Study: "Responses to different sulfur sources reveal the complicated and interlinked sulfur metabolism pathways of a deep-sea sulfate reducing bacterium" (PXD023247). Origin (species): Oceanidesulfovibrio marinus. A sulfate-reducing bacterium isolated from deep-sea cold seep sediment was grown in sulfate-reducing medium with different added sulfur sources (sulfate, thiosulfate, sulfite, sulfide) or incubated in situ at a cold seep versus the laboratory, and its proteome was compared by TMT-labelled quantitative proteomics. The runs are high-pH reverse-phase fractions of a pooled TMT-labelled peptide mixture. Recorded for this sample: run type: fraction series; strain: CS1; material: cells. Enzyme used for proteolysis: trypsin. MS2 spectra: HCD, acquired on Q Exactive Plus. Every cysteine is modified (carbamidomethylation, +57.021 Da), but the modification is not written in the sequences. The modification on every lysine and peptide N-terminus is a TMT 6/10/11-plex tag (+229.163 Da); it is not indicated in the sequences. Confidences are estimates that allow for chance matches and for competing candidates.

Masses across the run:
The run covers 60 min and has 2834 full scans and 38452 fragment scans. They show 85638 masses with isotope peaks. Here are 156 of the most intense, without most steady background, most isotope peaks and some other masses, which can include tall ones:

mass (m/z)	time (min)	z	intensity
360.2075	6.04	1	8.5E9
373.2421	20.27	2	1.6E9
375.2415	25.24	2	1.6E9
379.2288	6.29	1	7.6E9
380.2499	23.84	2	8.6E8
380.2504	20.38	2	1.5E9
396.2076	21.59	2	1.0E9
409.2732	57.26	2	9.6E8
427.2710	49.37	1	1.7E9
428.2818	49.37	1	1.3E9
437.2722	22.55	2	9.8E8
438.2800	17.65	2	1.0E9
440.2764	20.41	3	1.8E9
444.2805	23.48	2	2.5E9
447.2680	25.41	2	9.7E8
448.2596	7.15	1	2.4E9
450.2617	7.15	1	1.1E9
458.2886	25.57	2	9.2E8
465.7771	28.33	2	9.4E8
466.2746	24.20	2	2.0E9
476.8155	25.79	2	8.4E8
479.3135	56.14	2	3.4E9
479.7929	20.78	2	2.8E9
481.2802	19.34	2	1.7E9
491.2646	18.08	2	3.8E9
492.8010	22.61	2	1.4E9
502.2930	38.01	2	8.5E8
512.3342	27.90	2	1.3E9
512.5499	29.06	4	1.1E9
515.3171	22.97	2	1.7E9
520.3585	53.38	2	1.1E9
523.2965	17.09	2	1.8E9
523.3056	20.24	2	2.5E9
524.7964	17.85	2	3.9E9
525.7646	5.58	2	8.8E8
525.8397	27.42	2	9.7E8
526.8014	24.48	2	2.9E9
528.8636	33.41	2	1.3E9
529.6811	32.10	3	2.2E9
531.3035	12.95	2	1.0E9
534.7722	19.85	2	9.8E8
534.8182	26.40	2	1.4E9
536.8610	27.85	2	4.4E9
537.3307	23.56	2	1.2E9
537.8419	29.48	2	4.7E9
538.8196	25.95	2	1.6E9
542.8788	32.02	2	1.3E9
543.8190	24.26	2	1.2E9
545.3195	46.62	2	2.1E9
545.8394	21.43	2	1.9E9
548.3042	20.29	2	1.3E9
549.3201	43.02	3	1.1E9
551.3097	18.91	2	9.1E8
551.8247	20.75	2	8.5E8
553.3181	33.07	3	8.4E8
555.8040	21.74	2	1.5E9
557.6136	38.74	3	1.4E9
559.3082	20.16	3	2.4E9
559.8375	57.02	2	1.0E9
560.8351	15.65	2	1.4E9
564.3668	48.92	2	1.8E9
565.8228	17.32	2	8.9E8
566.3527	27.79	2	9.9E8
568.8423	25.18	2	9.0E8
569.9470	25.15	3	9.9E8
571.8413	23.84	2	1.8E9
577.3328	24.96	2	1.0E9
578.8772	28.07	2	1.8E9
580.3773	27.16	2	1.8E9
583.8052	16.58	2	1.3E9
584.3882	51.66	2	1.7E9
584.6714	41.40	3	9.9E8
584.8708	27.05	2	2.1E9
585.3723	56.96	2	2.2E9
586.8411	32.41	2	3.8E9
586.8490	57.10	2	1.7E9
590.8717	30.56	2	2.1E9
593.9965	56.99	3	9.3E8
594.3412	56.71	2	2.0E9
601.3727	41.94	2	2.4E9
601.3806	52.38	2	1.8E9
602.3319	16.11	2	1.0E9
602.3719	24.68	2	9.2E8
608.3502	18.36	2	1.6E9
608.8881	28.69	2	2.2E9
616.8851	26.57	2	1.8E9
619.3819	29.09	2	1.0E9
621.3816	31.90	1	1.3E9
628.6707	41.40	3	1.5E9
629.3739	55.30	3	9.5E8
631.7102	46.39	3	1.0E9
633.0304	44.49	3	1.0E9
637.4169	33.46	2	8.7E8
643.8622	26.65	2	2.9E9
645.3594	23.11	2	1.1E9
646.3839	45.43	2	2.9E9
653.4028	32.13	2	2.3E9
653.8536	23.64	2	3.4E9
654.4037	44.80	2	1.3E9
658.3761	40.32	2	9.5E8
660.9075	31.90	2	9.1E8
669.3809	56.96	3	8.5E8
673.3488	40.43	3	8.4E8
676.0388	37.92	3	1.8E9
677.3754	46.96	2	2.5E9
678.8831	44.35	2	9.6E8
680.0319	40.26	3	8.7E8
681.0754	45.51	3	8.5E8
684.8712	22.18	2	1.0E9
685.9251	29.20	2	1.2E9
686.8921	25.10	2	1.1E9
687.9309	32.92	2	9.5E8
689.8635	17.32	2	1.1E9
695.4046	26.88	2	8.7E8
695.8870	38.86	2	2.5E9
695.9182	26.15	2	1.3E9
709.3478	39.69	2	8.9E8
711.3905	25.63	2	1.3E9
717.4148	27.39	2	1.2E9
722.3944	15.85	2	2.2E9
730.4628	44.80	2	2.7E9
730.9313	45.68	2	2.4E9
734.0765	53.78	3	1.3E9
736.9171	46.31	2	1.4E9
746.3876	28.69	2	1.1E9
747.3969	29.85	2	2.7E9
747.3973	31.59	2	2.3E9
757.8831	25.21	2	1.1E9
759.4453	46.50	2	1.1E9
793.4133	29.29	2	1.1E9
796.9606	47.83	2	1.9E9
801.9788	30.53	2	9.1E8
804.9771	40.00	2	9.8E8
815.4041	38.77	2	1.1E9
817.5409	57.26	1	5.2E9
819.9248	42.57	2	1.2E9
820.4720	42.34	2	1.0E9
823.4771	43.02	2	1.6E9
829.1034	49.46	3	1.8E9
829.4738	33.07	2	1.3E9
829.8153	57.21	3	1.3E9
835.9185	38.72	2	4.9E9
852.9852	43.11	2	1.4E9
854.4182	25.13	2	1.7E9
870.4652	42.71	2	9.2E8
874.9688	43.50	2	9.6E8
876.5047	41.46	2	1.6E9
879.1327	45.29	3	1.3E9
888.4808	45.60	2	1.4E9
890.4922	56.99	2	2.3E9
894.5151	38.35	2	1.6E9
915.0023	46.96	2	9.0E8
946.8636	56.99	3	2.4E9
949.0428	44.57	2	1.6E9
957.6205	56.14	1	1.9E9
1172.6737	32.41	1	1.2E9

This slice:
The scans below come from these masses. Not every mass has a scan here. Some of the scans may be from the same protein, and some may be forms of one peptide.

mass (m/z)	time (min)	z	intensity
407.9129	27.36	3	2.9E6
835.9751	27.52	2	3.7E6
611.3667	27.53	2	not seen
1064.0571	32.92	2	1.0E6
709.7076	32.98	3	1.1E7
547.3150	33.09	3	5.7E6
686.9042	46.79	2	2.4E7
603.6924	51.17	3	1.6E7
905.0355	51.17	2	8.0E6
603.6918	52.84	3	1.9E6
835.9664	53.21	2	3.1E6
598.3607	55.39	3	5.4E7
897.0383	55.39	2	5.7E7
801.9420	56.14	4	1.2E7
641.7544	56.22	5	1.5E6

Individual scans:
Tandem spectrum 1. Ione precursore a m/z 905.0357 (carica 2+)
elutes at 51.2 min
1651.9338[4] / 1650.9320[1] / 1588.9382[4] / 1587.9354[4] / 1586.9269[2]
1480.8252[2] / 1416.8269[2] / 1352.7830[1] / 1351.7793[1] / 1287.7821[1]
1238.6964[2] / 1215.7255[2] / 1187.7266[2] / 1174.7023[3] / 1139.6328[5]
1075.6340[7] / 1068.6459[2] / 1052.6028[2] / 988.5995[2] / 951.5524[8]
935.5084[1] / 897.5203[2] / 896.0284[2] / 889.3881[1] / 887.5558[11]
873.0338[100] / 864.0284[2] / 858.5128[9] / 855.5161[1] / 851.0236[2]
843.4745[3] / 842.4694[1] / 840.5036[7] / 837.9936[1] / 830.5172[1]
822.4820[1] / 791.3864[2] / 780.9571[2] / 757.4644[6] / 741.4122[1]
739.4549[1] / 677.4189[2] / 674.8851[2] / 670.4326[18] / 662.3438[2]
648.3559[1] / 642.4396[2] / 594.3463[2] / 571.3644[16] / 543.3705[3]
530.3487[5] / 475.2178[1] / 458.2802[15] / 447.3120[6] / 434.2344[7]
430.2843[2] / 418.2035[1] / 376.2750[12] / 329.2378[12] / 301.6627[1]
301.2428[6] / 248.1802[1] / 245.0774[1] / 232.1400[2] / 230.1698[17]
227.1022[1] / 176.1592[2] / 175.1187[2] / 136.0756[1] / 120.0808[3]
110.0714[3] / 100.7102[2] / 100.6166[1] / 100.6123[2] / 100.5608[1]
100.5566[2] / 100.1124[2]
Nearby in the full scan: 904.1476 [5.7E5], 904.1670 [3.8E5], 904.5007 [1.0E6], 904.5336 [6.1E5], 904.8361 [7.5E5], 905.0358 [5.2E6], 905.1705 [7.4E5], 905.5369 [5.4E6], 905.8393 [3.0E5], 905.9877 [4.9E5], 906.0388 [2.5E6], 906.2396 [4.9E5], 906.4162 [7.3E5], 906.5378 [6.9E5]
Top hit: VELVSTPLFM[Oxidation]AK
How sure: very high, 99%
Protein: Transmembrane protein (Alph_Pro_TM) (E8L03_12550, A0ABX6NHS3)
Annotated peaks: y1 (376.2750), y2 (447.3120), y3 (594.3463), y4 (741.4122), y6 (951.5524), y7 (1052.6028), y8 (1139.6328), y9 (1238.6964), y10 (1351.7793), y11 (1480.8252), b1 (329.2378), b2 (458.2802), b3 (571.3644), b4 (670.4326), b5 (757.4644), b6 (858.5128), b8 (1068.6459), b9 (1215.7255), y3-64 (530.3487), y4-64 (677.4189), y6-64 (887.5558), y7-64 (988.5995), y8-64 (1075.6340), y9-64 (1174.7023), y10-64 (1287.7821), y11-64 (1416.8269), b5-18 (739.4549), b6-18 (840.5036), a1 (301.2428), a2 (430.2843), a3 (543.3705), a4 (642.4396), a6 (830.5172), a9 (1187.7266), parent-64^2+ (873.0338), parent-18^2+ (896.0284), imm(F) (120.0808), cleaved tag (230.1698), y10 isotope (1352.7830)

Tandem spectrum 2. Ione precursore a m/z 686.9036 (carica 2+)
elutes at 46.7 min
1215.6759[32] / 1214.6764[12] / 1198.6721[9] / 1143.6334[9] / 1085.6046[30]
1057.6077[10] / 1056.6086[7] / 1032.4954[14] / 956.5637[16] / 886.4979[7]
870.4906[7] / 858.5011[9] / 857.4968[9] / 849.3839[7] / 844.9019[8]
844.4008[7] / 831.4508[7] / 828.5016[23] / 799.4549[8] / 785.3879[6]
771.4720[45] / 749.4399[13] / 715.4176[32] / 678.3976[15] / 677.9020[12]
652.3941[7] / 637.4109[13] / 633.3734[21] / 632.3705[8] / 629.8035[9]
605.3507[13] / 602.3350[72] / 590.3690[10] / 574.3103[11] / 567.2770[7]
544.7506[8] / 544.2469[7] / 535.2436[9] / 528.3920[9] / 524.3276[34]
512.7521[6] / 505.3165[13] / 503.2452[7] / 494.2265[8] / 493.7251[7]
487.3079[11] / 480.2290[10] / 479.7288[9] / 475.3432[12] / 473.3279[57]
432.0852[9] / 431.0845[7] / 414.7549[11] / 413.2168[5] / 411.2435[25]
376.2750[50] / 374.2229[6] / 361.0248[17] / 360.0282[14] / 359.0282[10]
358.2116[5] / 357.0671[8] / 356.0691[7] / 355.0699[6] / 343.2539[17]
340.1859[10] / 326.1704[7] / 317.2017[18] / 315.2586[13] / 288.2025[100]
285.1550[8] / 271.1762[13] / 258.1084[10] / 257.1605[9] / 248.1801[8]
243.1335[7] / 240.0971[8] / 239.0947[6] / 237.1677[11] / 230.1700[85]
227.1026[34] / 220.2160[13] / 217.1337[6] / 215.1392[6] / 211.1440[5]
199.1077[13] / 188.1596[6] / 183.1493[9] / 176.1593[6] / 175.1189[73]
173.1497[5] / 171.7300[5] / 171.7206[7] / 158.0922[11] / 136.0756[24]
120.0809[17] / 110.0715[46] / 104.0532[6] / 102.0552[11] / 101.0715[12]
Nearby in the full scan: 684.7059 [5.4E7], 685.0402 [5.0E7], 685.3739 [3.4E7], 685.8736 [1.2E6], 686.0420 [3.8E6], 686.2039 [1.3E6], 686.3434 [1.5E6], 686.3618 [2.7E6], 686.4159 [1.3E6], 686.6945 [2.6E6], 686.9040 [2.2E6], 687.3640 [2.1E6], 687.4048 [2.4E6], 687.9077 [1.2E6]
Top hit: SGLDLLQEIR
How sure: very high, 99%
Protein: Response regulator (DQK91_20155, A0A6P1ZEZ2)
Annotated peaks: y1 (175.1189), y2 (288.2025), y6 (771.4720), y7 (886.4979), y9 (1056.6086), b1 (317.2017), b2 (374.2229), b3 (487.3079), b4 (602.3350), b5 (715.4176), b6 (828.5016), b7 (956.5637), b8 (1085.6046), y1-17 (158.0922), y2-17 (271.1762), a8 (1057.6077), parent-18^2+ (677.9020), imm(Q) (101.0715), imm(E) (102.0552), cleaved tag (230.1700), parent-18^2+ isotope (678.3976)

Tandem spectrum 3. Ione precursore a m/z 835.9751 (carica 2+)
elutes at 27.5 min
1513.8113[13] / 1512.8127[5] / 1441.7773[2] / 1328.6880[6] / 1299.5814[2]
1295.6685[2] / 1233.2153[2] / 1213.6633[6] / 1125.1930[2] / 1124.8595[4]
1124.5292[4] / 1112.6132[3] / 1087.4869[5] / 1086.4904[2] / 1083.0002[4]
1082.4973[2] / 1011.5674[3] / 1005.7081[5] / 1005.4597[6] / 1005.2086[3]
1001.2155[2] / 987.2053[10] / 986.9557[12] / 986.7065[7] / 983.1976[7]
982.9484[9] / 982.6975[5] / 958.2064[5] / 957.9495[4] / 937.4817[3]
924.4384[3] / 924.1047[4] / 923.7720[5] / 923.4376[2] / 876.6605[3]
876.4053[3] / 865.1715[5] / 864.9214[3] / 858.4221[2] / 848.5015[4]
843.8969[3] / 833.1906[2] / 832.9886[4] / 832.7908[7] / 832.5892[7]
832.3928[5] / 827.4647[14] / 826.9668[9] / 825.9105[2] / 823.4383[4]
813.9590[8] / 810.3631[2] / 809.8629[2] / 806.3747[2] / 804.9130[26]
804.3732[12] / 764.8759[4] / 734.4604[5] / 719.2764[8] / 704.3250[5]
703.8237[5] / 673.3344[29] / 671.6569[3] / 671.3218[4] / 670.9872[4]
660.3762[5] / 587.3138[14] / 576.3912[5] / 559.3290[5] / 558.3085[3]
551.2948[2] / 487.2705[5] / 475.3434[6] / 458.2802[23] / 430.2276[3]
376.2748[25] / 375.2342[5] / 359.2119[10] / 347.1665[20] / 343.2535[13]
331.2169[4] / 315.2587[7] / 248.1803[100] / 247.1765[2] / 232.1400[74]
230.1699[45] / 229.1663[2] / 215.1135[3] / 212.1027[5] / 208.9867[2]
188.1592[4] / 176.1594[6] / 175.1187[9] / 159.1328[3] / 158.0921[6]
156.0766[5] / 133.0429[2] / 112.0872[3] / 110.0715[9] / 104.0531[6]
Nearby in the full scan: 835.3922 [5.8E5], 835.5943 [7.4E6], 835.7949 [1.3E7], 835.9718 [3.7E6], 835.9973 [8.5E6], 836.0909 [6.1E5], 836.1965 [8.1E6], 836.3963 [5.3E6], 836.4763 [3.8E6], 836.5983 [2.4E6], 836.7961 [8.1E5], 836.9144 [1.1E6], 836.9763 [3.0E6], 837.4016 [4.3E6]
Top hit: IDTTYNGTTVK
How sure: very high, 99%
Protein: Transmembrane protein (Alph_Pro_TM) (E8L03_12550, A0ABX6NHS3)
Annotated peaks: y1 (376.2748), y2 (475.3434), y3 (576.3912), y5 (734.4604), y6 (848.5015), y7 (1011.5674), y8 (1112.6132), y9 (1213.6633), y10 (1328.6880), b1 (343.2535), b2 (458.2802), b3 (559.3290), b4 (660.3762), b5 (823.4383), b6 (937.4817), b10 (1295.6685), a1 (315.2587), parent-18^2+ (826.9668), parent-17^2+ (827.4647), cleaved tag (230.1699)

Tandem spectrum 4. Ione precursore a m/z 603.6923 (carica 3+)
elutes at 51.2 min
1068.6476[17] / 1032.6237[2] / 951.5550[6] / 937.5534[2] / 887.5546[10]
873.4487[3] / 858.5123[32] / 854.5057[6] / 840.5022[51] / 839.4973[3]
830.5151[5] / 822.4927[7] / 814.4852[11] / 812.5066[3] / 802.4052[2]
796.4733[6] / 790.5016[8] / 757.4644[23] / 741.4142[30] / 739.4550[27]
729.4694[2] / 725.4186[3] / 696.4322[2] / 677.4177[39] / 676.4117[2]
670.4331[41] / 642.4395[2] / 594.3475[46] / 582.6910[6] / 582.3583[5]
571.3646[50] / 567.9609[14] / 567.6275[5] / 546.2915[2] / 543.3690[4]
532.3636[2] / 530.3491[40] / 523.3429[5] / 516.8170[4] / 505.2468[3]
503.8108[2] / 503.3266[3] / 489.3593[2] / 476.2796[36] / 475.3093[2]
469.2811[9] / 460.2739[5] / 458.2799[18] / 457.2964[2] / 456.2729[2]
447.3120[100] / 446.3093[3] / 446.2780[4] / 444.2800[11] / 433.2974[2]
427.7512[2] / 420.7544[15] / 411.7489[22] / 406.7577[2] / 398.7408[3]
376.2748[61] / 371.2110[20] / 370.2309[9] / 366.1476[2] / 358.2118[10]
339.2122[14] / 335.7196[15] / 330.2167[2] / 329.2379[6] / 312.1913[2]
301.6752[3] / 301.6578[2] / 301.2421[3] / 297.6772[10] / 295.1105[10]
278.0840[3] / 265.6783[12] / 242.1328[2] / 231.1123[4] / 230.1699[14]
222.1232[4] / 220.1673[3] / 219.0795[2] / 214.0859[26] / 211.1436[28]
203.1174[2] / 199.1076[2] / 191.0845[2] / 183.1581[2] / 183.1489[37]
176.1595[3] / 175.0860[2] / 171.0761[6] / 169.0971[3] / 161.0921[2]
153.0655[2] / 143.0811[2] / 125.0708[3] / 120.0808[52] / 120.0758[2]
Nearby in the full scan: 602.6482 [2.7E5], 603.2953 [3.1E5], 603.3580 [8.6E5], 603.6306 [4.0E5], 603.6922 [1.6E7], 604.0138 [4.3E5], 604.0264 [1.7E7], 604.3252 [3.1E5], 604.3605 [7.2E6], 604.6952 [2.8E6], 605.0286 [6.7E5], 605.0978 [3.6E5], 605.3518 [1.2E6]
Same neutral mass as scan 1, in a different charge state and at about the same time. Shared peaks include that scan's b5, b6, b8, y1, y2, y3, y4 and y6.
Top hit: VELVSTPLFM[Oxidation]AK
How sure: very high, 99%
Protein: Transmembrane protein (Alph_Pro_TM) (E8L03_12550, A0ABX6NHS3)
Annotated peaks: y1 (376.2748), y2 (447.3120), y3 (594.3475), y3^2+ (297.6772), y4 (741.4142), y4^2+ (371.2110), y5 (854.5057), y5^2+ (427.7512), y6 (951.5550), y6^2+ (476.2796), b1 (329.2379), b2 (458.2799), b3 (571.3646), b4 (670.4331), b5 (757.4644), b6 (858.5123), b8 (1068.6476), y3-64 (530.3491), y3-64^2+ (265.6783), y4-64 (677.4177), y4-64^2+ (339.2122), y5-64 (790.5016), y6-64 (887.5546), y6-64^2+ (444.2800), b5-18 (739.4550), b6-18 (840.5022), b7-18 (937.5534), a1 (301.2421), a3 (543.3690), a4 (642.4395), a5 (729.4694), a6 (830.5151), parent-64^3+ (582.3583), internal PL-28 (183.1489), internal M[Oxidation]A-28 (191.0845), internal TP (199.1076), internal PL (211.1436), internal M[Oxidation]A (219.0795), internal FM[Oxidation] (295.1105), internal TPL (312.1913), internal PLF (358.2118), internal FM[Oxidation]A (366.1476), internal PLFM[Oxidation] (505.2468), imm(F) (120.0808), cleaved tag (230.1699), parent-64^3+ isotope (582.6910)

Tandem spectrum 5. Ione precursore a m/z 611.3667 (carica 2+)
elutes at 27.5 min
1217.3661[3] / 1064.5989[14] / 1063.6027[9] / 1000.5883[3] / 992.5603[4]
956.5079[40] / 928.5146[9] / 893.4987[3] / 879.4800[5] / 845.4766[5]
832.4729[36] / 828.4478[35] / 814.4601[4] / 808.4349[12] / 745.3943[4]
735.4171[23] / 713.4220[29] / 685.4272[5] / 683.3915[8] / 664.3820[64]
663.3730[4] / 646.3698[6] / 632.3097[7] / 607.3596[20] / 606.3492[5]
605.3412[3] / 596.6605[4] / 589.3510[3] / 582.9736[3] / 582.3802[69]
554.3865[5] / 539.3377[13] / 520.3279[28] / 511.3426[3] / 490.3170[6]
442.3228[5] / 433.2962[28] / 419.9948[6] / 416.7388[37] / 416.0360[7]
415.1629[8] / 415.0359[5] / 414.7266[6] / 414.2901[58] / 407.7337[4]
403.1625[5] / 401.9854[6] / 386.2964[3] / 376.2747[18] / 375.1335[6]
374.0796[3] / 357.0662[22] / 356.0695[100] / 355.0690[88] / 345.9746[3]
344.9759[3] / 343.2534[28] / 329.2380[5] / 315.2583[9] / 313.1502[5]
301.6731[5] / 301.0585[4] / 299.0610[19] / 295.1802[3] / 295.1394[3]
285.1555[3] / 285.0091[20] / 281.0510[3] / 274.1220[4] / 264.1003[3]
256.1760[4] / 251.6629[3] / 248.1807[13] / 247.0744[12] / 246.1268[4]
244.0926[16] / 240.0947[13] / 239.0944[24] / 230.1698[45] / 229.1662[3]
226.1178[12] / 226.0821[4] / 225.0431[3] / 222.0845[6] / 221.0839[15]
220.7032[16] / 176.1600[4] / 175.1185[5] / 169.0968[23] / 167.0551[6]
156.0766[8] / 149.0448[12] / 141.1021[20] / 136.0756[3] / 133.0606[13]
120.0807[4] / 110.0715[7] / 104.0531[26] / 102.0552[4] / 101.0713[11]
Top hit: LAPGDYK
How sure: high, 90%
Protein: Transmembrane protein (Alph_Pro_TM) (E8L03_12550, A0ABX6NHS3)
Annotated peaks: y1 (376.2747), y2 (539.3377), y5 (808.4349), y6 (879.4800), b1 (343.2534), b2 (414.2901), b3 (511.3426), b5 (683.3915), b6-18 (828.4478), a1 (315.2583), a2 (386.2964), imm(Y) (136.0756), cleaved tag (230.1698)

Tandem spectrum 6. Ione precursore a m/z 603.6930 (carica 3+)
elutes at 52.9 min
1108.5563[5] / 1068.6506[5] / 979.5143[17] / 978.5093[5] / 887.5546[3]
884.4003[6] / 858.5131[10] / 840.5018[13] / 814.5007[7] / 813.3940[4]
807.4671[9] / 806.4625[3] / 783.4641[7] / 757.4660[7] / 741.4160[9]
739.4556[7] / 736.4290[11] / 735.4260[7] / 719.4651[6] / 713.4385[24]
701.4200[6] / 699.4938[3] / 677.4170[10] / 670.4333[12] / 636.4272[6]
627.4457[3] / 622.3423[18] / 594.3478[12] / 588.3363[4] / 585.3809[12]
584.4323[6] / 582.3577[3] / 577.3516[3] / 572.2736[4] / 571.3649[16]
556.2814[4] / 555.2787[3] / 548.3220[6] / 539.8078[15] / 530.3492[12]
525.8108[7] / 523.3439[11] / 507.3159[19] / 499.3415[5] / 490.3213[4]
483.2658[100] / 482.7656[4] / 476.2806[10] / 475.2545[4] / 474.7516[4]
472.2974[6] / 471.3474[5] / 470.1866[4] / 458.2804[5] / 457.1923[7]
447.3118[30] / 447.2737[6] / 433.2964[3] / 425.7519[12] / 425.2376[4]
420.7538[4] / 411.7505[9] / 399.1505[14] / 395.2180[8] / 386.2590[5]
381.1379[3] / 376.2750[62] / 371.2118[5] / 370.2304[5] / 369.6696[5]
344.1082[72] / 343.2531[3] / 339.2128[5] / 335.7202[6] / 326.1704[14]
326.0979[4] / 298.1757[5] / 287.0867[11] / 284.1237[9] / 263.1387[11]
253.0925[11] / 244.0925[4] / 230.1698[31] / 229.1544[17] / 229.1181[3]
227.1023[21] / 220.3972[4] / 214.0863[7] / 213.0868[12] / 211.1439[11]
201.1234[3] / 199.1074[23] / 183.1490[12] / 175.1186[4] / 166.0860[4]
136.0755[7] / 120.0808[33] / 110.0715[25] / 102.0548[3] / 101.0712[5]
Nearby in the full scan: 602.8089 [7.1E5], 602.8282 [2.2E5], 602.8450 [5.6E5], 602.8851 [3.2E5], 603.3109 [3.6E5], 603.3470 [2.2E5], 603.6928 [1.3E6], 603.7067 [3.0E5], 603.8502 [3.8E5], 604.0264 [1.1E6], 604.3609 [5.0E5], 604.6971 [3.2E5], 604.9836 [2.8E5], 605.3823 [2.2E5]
The same neutral mass as scan 1, in a different charge state, but 2 min later. The peaks in common include scan 1's b4, b5, b6, b8, y1, y2, y3 and y4.
Top hit: VELVSTPLFM[Oxidation]AK
How sure: very high, 99%
Protein: Transmembrane protein (Alph_Pro_TM) (E8L03_12550, A0ABX6NHS3)
Annotated peaks: y1 (376.2750), y2 (447.3118), y3 (594.3478), y4 (741.4160), y4^2+ (371.2118), y6^2+ (476.2806), b2 (458.2804), b3 (571.3649), b4 (670.4333), b5 (757.4660), b6 (858.5131), b8 (1068.6506), y3-64 (530.3492), y4-64 (677.4170), y4-64^2+ (339.2128), y6-64 (887.5546), b5-18 (739.4556), b6-18 (840.5018), parent-64^3+ (582.3577), imm(E) (102.0548), imm(F) (120.0808), cleaved tag (230.1698)

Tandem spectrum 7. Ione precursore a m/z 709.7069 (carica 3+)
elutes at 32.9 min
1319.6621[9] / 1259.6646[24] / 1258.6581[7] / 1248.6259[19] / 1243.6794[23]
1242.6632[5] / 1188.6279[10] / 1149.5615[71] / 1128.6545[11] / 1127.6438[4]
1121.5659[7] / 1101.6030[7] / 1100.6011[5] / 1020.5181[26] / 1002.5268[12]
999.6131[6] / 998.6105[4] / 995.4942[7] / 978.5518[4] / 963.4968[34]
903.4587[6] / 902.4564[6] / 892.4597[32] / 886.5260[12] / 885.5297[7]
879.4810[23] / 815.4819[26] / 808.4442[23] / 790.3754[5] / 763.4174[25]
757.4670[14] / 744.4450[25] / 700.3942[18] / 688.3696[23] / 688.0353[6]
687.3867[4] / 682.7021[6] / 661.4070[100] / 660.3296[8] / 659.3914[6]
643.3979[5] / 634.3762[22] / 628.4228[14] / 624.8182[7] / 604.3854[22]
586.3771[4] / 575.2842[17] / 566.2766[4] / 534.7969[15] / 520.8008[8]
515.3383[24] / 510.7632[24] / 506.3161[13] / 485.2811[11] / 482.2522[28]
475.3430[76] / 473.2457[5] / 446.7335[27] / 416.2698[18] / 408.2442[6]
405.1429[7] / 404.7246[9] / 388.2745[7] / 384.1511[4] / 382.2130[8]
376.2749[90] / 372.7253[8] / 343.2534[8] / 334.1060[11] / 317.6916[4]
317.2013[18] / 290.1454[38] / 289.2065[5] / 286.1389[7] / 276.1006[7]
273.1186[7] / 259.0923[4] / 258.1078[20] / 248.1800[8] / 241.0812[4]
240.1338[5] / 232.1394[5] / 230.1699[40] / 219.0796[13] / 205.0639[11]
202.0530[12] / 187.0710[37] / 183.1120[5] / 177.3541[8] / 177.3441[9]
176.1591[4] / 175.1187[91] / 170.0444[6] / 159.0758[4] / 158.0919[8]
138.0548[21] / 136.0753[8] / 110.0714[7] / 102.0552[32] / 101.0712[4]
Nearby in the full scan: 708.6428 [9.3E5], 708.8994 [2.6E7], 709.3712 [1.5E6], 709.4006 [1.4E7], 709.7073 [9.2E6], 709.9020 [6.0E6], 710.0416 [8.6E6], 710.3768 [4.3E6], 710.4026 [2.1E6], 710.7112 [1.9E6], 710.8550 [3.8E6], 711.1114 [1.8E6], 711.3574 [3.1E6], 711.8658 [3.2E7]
Top hit: LYQEEAGEVAM[Oxidation]GEVK
How sure: very high, 99%
Protein: Transmembrane protein (Alph_Pro_TM) (E8L03_12550, A0ABX6NHS3)
Annotated peaks: y1 (376.2749), y2 (475.3430), y3 (604.3854), y4 (661.4070), y5 (808.4442), y5^2+ (404.7246), y6 (879.4810), y7 (978.5518), b1 (343.2534), b2 (506.3161), b3 (634.3762), b4 (763.4174), b5 (892.4597), b6 (963.4968), b7 (1020.5181), b8 (1149.5615), b9 (1248.6259), b10 (1319.6621), y3-18 (586.3771), y4-18 (643.3979), y5-64 (744.4450), y5-64^2+ (372.7253), y6-64 (815.4819), a8 (1121.5659), parent-64^3+ (688.3696), internal EAG (258.1078), internal AM[Oxidation]G (276.1006), internal GEV (286.1389), internal M[Oxidation]GE (334.1060), internal AM[Oxidation]GE (405.1429), imm(Q) (101.0712), imm(E) (102.0552), imm(Y) (136.0753), cleaved tag (230.1699)
Probable second peptide in the scan: SVVIEQIEDR/2 at m/z 708.90, with y1 (175.1187), y2 (290.1454), b2 (416.2698), b3 (515.3383), b4 (628.4228), y5 (660.3296), b5 (757.4670), y7 (902.4564), b7 (998.6105), b8 (1127.6438)

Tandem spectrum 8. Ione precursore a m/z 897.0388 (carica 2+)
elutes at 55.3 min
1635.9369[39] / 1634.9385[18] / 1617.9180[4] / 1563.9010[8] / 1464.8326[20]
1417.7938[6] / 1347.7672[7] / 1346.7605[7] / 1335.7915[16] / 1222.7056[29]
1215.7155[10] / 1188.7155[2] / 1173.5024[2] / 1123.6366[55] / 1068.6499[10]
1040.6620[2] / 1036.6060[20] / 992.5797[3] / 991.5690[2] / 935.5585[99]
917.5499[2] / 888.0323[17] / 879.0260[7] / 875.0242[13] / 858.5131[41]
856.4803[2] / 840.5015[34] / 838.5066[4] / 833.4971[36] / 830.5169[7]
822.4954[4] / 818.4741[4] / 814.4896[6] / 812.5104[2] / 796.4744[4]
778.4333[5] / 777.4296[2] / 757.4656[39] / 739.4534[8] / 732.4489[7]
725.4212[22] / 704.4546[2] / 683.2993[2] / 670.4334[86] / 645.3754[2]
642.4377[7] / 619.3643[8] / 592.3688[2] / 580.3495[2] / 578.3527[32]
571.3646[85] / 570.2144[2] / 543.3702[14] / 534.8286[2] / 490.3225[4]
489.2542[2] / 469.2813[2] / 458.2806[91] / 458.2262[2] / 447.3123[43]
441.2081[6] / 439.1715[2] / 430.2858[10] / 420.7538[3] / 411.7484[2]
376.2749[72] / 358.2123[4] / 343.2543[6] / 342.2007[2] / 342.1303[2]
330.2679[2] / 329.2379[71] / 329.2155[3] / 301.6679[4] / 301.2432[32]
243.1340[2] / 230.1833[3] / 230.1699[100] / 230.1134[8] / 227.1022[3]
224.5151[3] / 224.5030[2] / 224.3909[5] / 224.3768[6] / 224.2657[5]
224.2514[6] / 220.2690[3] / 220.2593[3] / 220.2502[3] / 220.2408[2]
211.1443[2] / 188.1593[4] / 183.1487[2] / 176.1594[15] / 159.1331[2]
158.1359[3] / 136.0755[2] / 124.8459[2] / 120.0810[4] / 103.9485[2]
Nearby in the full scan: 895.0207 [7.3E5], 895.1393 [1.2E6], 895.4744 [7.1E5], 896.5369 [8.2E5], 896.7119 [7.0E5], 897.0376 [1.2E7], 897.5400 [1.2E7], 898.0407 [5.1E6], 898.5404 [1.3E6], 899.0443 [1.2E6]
Against scan 4, the neutral mass is about 15.99 Da lighter. Recurring here: that scan's b2, b3, b4, b5, b6, b8, y1 and y2. Shifted by that mass: scan 4's y3 to 578.3527, y4 to 725.4212, y5 to 838.5066, y6 to 935.5585.
Top hit: VELVSTPLFMAK
How sure: very high, 99%
Protein: Transmembrane protein (Alph_Pro_TM) (E8L03_12550, A0ABX6NHS3)
Annotated peaks: y1 (376.2749), y2 (447.3123), y3 (578.3527), y4 (725.4212), y5 (838.5066), y6 (935.5585), y7 (1036.6060), y8 (1123.6366), y9 (1222.7056), y10 (1335.7915), y11 (1464.8326), b1 (329.2379), b2 (458.2806), b3 (571.3646), b4 (670.4334), b5 (757.4656), b6 (858.5131), b8 (1068.6499), b9 (1215.7155), b10 (1346.7605), b11 (1417.7938), b5-18 (739.4534), b6-18 (840.5015), a1 (301.2432), a2 (430.2858), a3 (543.3702), a4 (642.4377), a6 (830.5169), parent-18^2+ (888.0323), internal PL-28 (183.1487), internal PL (211.1443), internal EL (243.1340), internal ELV (342.2007), internal PLF (358.2123), internal PLFM (489.2542), imm(F) (120.0810), cleaved tag (230.1699), b10 isotope (1347.7672)

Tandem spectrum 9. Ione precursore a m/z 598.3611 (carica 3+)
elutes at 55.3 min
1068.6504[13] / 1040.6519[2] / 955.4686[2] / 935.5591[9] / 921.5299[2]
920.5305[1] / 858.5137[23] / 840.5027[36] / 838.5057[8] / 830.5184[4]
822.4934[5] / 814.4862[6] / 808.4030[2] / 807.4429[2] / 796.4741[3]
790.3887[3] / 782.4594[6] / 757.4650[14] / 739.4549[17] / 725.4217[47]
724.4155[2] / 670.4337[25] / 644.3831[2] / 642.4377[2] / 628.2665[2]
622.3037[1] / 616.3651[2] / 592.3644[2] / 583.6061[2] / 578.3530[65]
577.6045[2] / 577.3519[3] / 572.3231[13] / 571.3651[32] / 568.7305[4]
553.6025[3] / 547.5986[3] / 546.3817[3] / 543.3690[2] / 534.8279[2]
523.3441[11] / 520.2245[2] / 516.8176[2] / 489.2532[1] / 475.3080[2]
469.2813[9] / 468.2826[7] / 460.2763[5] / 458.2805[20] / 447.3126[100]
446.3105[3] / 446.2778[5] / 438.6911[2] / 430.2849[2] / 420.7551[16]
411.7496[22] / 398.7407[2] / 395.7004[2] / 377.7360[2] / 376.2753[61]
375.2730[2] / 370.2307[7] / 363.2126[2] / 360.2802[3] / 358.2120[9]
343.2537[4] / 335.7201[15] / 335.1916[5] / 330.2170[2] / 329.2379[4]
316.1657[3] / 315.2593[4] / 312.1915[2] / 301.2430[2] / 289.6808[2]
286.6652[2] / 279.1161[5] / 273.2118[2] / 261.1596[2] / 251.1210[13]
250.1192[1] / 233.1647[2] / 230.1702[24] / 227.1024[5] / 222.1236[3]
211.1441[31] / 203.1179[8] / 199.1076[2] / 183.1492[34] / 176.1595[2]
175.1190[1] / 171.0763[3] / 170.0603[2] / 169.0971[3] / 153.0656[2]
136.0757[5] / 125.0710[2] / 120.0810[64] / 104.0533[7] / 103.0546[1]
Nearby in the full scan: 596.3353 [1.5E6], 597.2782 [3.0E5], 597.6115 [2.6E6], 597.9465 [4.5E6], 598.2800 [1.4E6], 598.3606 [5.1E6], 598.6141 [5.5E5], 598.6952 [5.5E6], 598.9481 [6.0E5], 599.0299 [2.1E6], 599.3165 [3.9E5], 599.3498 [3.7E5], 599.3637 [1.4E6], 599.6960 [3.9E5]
The same neutral mass as scan 8, in a different charge state and at about the same time. Recurring here: scan 8's b6, b8, y1, y2, y3, y4, y5 and y6.
Top hit: VELVSTPLFMAK
How sure: very high, 99%
Protein: Transmembrane protein (Alph_Pro_TM) (E8L03_12550, A0ABX6NHS3)
Annotated peaks: y1 (376.2753), y2 (447.3126), y3 (578.3530), y3^2+ (289.6808), y4 (725.4217), y4^2+ (363.2126), y5 (838.5057), y6 (935.5591), y6^2+ (468.2826), b1 (329.2379), b2 (458.2805), b3 (571.3651), b4 (670.4337), b5 (757.4650), b6 (858.5137), b8 (1068.6504), b5-18 (739.4549), b6-18 (840.5027), a1 (301.2430), a2 (430.2849), a3 (543.3690), a4 (642.4377), a6 (830.5184), a8 (1040.6519), internal PL-28 (183.1492), internal TP (199.1076), internal PL (211.1441), internal LF-28 (233.1647), internal FM-28 (251.1210), internal LF (261.1596), internal FM (279.1161), internal TPL (312.1915), internal PLF (358.2120), internal PLFM (489.2532), imm(M) (104.0533), imm(F) (120.0810), cleaved tag (230.1702)

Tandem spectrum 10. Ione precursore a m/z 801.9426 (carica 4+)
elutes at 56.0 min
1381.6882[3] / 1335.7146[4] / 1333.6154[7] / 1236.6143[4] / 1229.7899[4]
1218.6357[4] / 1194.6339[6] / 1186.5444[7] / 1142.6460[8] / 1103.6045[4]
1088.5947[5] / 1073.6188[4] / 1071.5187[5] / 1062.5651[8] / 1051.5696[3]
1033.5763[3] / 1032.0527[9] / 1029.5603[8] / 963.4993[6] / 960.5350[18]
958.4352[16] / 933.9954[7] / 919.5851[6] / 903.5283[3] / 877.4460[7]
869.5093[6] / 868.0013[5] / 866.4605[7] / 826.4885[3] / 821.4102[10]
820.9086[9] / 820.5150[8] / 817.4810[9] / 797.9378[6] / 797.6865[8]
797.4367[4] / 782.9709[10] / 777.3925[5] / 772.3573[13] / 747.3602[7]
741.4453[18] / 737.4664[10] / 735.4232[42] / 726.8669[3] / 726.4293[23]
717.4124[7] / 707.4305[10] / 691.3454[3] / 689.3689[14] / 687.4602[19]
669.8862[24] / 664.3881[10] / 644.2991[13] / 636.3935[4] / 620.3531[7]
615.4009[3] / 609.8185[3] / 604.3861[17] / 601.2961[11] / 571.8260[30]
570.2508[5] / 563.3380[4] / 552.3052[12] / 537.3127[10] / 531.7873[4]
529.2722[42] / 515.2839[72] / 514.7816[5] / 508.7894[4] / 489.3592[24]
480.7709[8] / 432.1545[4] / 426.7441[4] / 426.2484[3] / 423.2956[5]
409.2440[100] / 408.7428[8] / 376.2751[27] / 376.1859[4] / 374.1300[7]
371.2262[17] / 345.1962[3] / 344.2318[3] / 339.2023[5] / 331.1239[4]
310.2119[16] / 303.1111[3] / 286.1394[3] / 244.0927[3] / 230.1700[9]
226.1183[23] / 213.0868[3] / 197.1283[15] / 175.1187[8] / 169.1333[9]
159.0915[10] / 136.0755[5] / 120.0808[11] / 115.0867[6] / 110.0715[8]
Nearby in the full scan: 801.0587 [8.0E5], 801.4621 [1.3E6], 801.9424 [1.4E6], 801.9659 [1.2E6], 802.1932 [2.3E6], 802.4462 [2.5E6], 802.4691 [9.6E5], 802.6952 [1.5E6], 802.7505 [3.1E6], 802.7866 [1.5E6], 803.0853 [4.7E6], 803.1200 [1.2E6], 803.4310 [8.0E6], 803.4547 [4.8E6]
Top hit: DKDPDIPVILSTAYDSFQHDLK
How sure: very high, 99%
Protein: Response regulator (DQK91_20155, A0A6P1ZEZ2)
Annotated peaks: y1 (376.2751), y2 (489.3592), y3 (604.3861), y4 (741.4453), y4^2+ (371.2262), y5 (869.5093), y6^2+ (508.7894), y7 (1103.6045), y7^2+ (552.3052), y8 (1218.6357), y8^2+ (609.8185), y9 (1381.6882), y9^2+ (691.3454), y10^2+ (726.8669), y11^2+ (777.3925), y12^2+ (820.9086), y13^2+ (877.4460), y14^2+ (933.9954), y16^2+ (1032.0527), y17^2+ (1088.5947), y19^2+ (1194.6339), b1 (345.1962), b3 (817.4810), b3^2+ (409.2440), b5 (1029.5603), b5^2+ (515.2839), b6 (1142.6460), b6^2+ (571.8260), b7^2+ (620.3531), b8^2+ (669.8862), b9^2+ (726.4293), b10^2+ (782.9709), b11^2+ (826.4885), b15^2+ (1051.5696), y5-18^2+ (426.2484), y5-17^2+ (426.7441), b12-18^2+ (868.0013), b13-18^2+ (903.5283), parent-18^4+ (797.4367), parent-17^4+ (797.6865), internal PV-28 (169.1333), internal PV (197.1283), internal DP (213.0868), internal IPV (310.2119), internal IPVI (423.2956), imm(H) (110.0715), imm(F) (120.0808), imm(Y) (136.0755), cleaved tag (230.1700), parent-17^4+ isotope (797.9378), y12^2+ isotope (821.4102)
Probable second peptide in the scan: YVATAPQIFDLWQDPQER/3 at m/z 802.75, with y1 (175.1187), y4 (529.2722), b3 (563.3380), y5 (644.2991), b4 (664.3881), b5 (735.4232), y6 (772.3573), y7 (958.4352), b7 (960.5350), y8 (1071.5187), b8 (1073.6188), y9 (1186.5444), y10 (1333.6154), b10 (1335.7146)

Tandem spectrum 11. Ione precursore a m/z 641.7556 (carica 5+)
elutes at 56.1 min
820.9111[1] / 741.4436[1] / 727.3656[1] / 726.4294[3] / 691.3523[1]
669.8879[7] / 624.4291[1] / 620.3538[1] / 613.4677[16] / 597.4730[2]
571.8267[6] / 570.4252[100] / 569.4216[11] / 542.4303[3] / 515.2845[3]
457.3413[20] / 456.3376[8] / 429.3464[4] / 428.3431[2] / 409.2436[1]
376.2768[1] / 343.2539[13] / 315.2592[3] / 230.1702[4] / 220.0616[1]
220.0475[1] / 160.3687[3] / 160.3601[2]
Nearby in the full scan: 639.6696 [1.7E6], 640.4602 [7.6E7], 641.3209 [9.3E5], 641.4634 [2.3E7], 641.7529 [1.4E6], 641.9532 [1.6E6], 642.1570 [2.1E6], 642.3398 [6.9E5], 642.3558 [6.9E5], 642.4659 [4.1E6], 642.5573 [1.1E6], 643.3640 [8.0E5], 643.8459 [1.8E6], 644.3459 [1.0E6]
The same neutral mass as scan 10, in a different charge state and at about the same time. The peaks in common include scan 10's b6^2+, b7^2+, b8^2+, b9^2+, y1, y4, y9^2+ and y12^2+.
Top hit: DKDPDIPVILSTAYDSFQHDLK
How sure: high, 90%
Protein: Response regulator (DQK91_20155, A0A6P1ZEZ2)
Annotated peaks: y1 (376.2768), y4 (741.4436), y9^2+ (691.3523), y12^2+ (820.9111), b3^2+ (409.2436), b5^2+ (515.2845), b6^2+ (571.8267), b7^2+ (620.3538), b8^2+ (669.8879), b9^2+ (726.4294), cleaved tag (230.1702)

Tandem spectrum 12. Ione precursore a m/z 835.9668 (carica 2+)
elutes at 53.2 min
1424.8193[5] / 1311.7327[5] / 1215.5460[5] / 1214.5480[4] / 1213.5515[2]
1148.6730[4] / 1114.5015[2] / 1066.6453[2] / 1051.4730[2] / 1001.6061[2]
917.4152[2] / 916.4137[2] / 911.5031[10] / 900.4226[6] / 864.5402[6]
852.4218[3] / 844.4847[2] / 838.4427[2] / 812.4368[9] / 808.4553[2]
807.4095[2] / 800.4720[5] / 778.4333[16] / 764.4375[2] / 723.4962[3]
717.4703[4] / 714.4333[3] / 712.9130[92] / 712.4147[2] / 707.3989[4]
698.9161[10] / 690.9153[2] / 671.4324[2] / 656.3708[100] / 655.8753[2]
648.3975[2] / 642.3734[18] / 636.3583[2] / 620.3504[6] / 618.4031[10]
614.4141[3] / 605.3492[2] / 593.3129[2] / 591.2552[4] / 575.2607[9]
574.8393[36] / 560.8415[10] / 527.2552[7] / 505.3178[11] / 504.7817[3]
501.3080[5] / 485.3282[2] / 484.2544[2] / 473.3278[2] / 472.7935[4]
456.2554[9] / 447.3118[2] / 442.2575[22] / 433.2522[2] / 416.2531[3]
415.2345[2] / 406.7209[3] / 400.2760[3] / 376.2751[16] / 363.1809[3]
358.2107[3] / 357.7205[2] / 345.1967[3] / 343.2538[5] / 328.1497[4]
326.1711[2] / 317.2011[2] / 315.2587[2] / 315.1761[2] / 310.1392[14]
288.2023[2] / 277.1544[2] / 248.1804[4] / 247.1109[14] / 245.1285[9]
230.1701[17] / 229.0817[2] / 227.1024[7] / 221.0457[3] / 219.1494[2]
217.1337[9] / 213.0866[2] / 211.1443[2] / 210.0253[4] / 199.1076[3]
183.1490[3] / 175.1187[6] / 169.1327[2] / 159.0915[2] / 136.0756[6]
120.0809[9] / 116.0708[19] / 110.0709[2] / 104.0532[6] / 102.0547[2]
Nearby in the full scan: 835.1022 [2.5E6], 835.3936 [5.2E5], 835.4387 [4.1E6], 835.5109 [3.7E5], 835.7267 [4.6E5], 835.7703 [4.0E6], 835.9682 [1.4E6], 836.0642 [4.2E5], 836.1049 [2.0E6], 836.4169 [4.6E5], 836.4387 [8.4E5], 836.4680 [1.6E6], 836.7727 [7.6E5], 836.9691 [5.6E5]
Top hit: DKELGFYLMP
How sure: very high, 98%
Protein: PilZ domain-containing protein (E8L03_20450, A0ABX6NKJ8)
Annotated peaks: y1 (116.0708), y2 (247.1109), b1 (345.1967), b5 (1001.6061), b5^2+ (501.3080), b6 (1148.6730), b6^2+ (574.8393), b7 (1311.7327), b7^2+ (656.3708), b8 (1424.8193), b8^2+ (712.9130), b9^2+ (778.4333), a1 (317.2011), internal YL (277.1544), imm(E) (102.0547), imm(M) (104.0532), imm(F) (120.0809), imm(Y) (136.0756), cleaved tag (230.1701)

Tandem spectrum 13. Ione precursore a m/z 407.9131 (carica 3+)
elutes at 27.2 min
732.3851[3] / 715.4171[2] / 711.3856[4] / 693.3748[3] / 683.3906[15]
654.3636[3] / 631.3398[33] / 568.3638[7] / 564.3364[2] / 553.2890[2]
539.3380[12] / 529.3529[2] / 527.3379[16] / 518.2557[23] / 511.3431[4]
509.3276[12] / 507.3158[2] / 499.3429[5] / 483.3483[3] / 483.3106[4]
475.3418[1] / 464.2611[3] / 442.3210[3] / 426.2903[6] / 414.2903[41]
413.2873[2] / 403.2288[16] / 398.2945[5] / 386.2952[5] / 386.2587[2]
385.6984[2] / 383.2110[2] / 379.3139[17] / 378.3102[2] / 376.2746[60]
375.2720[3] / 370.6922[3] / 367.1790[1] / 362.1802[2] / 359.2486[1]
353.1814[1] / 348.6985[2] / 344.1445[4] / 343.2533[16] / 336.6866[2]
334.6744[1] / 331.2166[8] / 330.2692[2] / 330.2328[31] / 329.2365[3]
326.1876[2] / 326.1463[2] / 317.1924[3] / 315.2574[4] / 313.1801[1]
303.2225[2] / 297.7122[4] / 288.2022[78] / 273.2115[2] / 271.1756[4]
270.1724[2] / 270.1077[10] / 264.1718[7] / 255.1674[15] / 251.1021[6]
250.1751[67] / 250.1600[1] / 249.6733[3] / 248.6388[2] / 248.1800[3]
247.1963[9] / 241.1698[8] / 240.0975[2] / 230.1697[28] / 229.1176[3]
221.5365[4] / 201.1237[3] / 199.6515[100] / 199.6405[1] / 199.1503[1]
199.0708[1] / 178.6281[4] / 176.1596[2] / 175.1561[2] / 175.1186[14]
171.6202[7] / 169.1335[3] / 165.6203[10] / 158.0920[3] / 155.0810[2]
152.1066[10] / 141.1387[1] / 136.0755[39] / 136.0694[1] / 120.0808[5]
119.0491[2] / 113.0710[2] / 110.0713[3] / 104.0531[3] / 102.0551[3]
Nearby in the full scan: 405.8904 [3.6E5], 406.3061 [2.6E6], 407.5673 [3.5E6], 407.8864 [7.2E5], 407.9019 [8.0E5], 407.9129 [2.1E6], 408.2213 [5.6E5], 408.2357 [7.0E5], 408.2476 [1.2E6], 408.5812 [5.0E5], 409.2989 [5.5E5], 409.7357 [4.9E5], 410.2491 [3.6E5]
Same neutral mass as scan 5, at another charge and at about the same time. Recurring here: that scan's b1, b2, b3, b5, y1 and y2.
Top hit: LAPGDYK
How sure: very high, 99%
Protein: Transmembrane protein (Alph_Pro_TM) (E8L03_12550, A0ABX6NHS3)
Annotated peaks: y1 (376.2746), y2 (539.3380), y2^2+ (270.1724), y3 (654.3636), y4 (711.3856), b1 (343.2533), b2 (414.2903), b3 (511.3431), b4 (568.3638), b5 (683.3906), y1-17 (359.2486), y4-18 (693.3748), a1 (315.2574), a2 (386.2952), a3 (483.3483), internal PGD (270.1077), imm(Y) (136.0755), cleaved tag (230.1697)

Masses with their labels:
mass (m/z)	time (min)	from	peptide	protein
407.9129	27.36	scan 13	LAPGDYK	Transmembrane protein (Alph_Pro_TM) (A0ABX6NHS3)
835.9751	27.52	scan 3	IDTTYNGTTVK	Transmembrane protein (Alph_Pro_TM) (A0ABX6NHS3)
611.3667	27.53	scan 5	LAPGDYK	Transmembrane protein (Alph_Pro_TM) (A0ABX6NHS3)
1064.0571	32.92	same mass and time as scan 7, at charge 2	LYQEEAGEVAM[Oxidation]GEVK	Transmembrane protein (Alph_Pro_TM) (A0ABX6NHS3)
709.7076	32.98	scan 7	LYQEEAGEVAM[Oxidation]GEVK	Transmembrane protein (Alph_Pro_TM) (A0ABX6NHS3)
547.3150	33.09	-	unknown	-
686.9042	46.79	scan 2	SGLDLLQEIR	Response regulator (A0A6P1ZEZ2)
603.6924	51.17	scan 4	VELVSTPLFM[Oxidation]AK	Transmembrane protein (Alph_Pro_TM) (A0ABX6NHS3)
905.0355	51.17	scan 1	VELVSTPLFM[Oxidation]AK	Transmembrane protein (Alph_Pro_TM) (A0ABX6NHS3)
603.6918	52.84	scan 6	VELVSTPLFM[Oxidation]AK	Transmembrane protein (Alph_Pro_TM) (A0ABX6NHS3)
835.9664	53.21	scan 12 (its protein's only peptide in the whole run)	DKELGFYLMP	PilZ domain-containing protein (A0ABX6NKJ8) (rests on one peptide)
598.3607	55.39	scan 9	VELVSTPLFMAK	Transmembrane protein (Alph_Pro_TM) (A0ABX6NHS3)
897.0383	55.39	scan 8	VELVSTPLFMAK	Transmembrane protein (Alph_Pro_TM) (A0ABX6NHS3)
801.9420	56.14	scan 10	DKDPDIPVILSTAYDSFQHDLK	Response regulator (A0A6P1ZEZ2)
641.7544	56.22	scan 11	DKDPDIPVILSTAYDSFQHDLK	Response regulator (A0A6P1ZEZ2)

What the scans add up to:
- Scans 1, 3, 4, 5, 6, 7, 8, 9 and 13: 4 peptides of Transmembrane protein (Alph_Pro_TM) (E8L03_12550, A0ABX6NHS3). These scans cover residues 37-47, 149-163, 179-185 and 206-217 of its 252 residues.
- Scans 2, 10 and 11: 2 peptides of Response regulator (DQK91_20155, A0A6P1ZEZ2). These scans cover residues 63-94 of its 125 residues.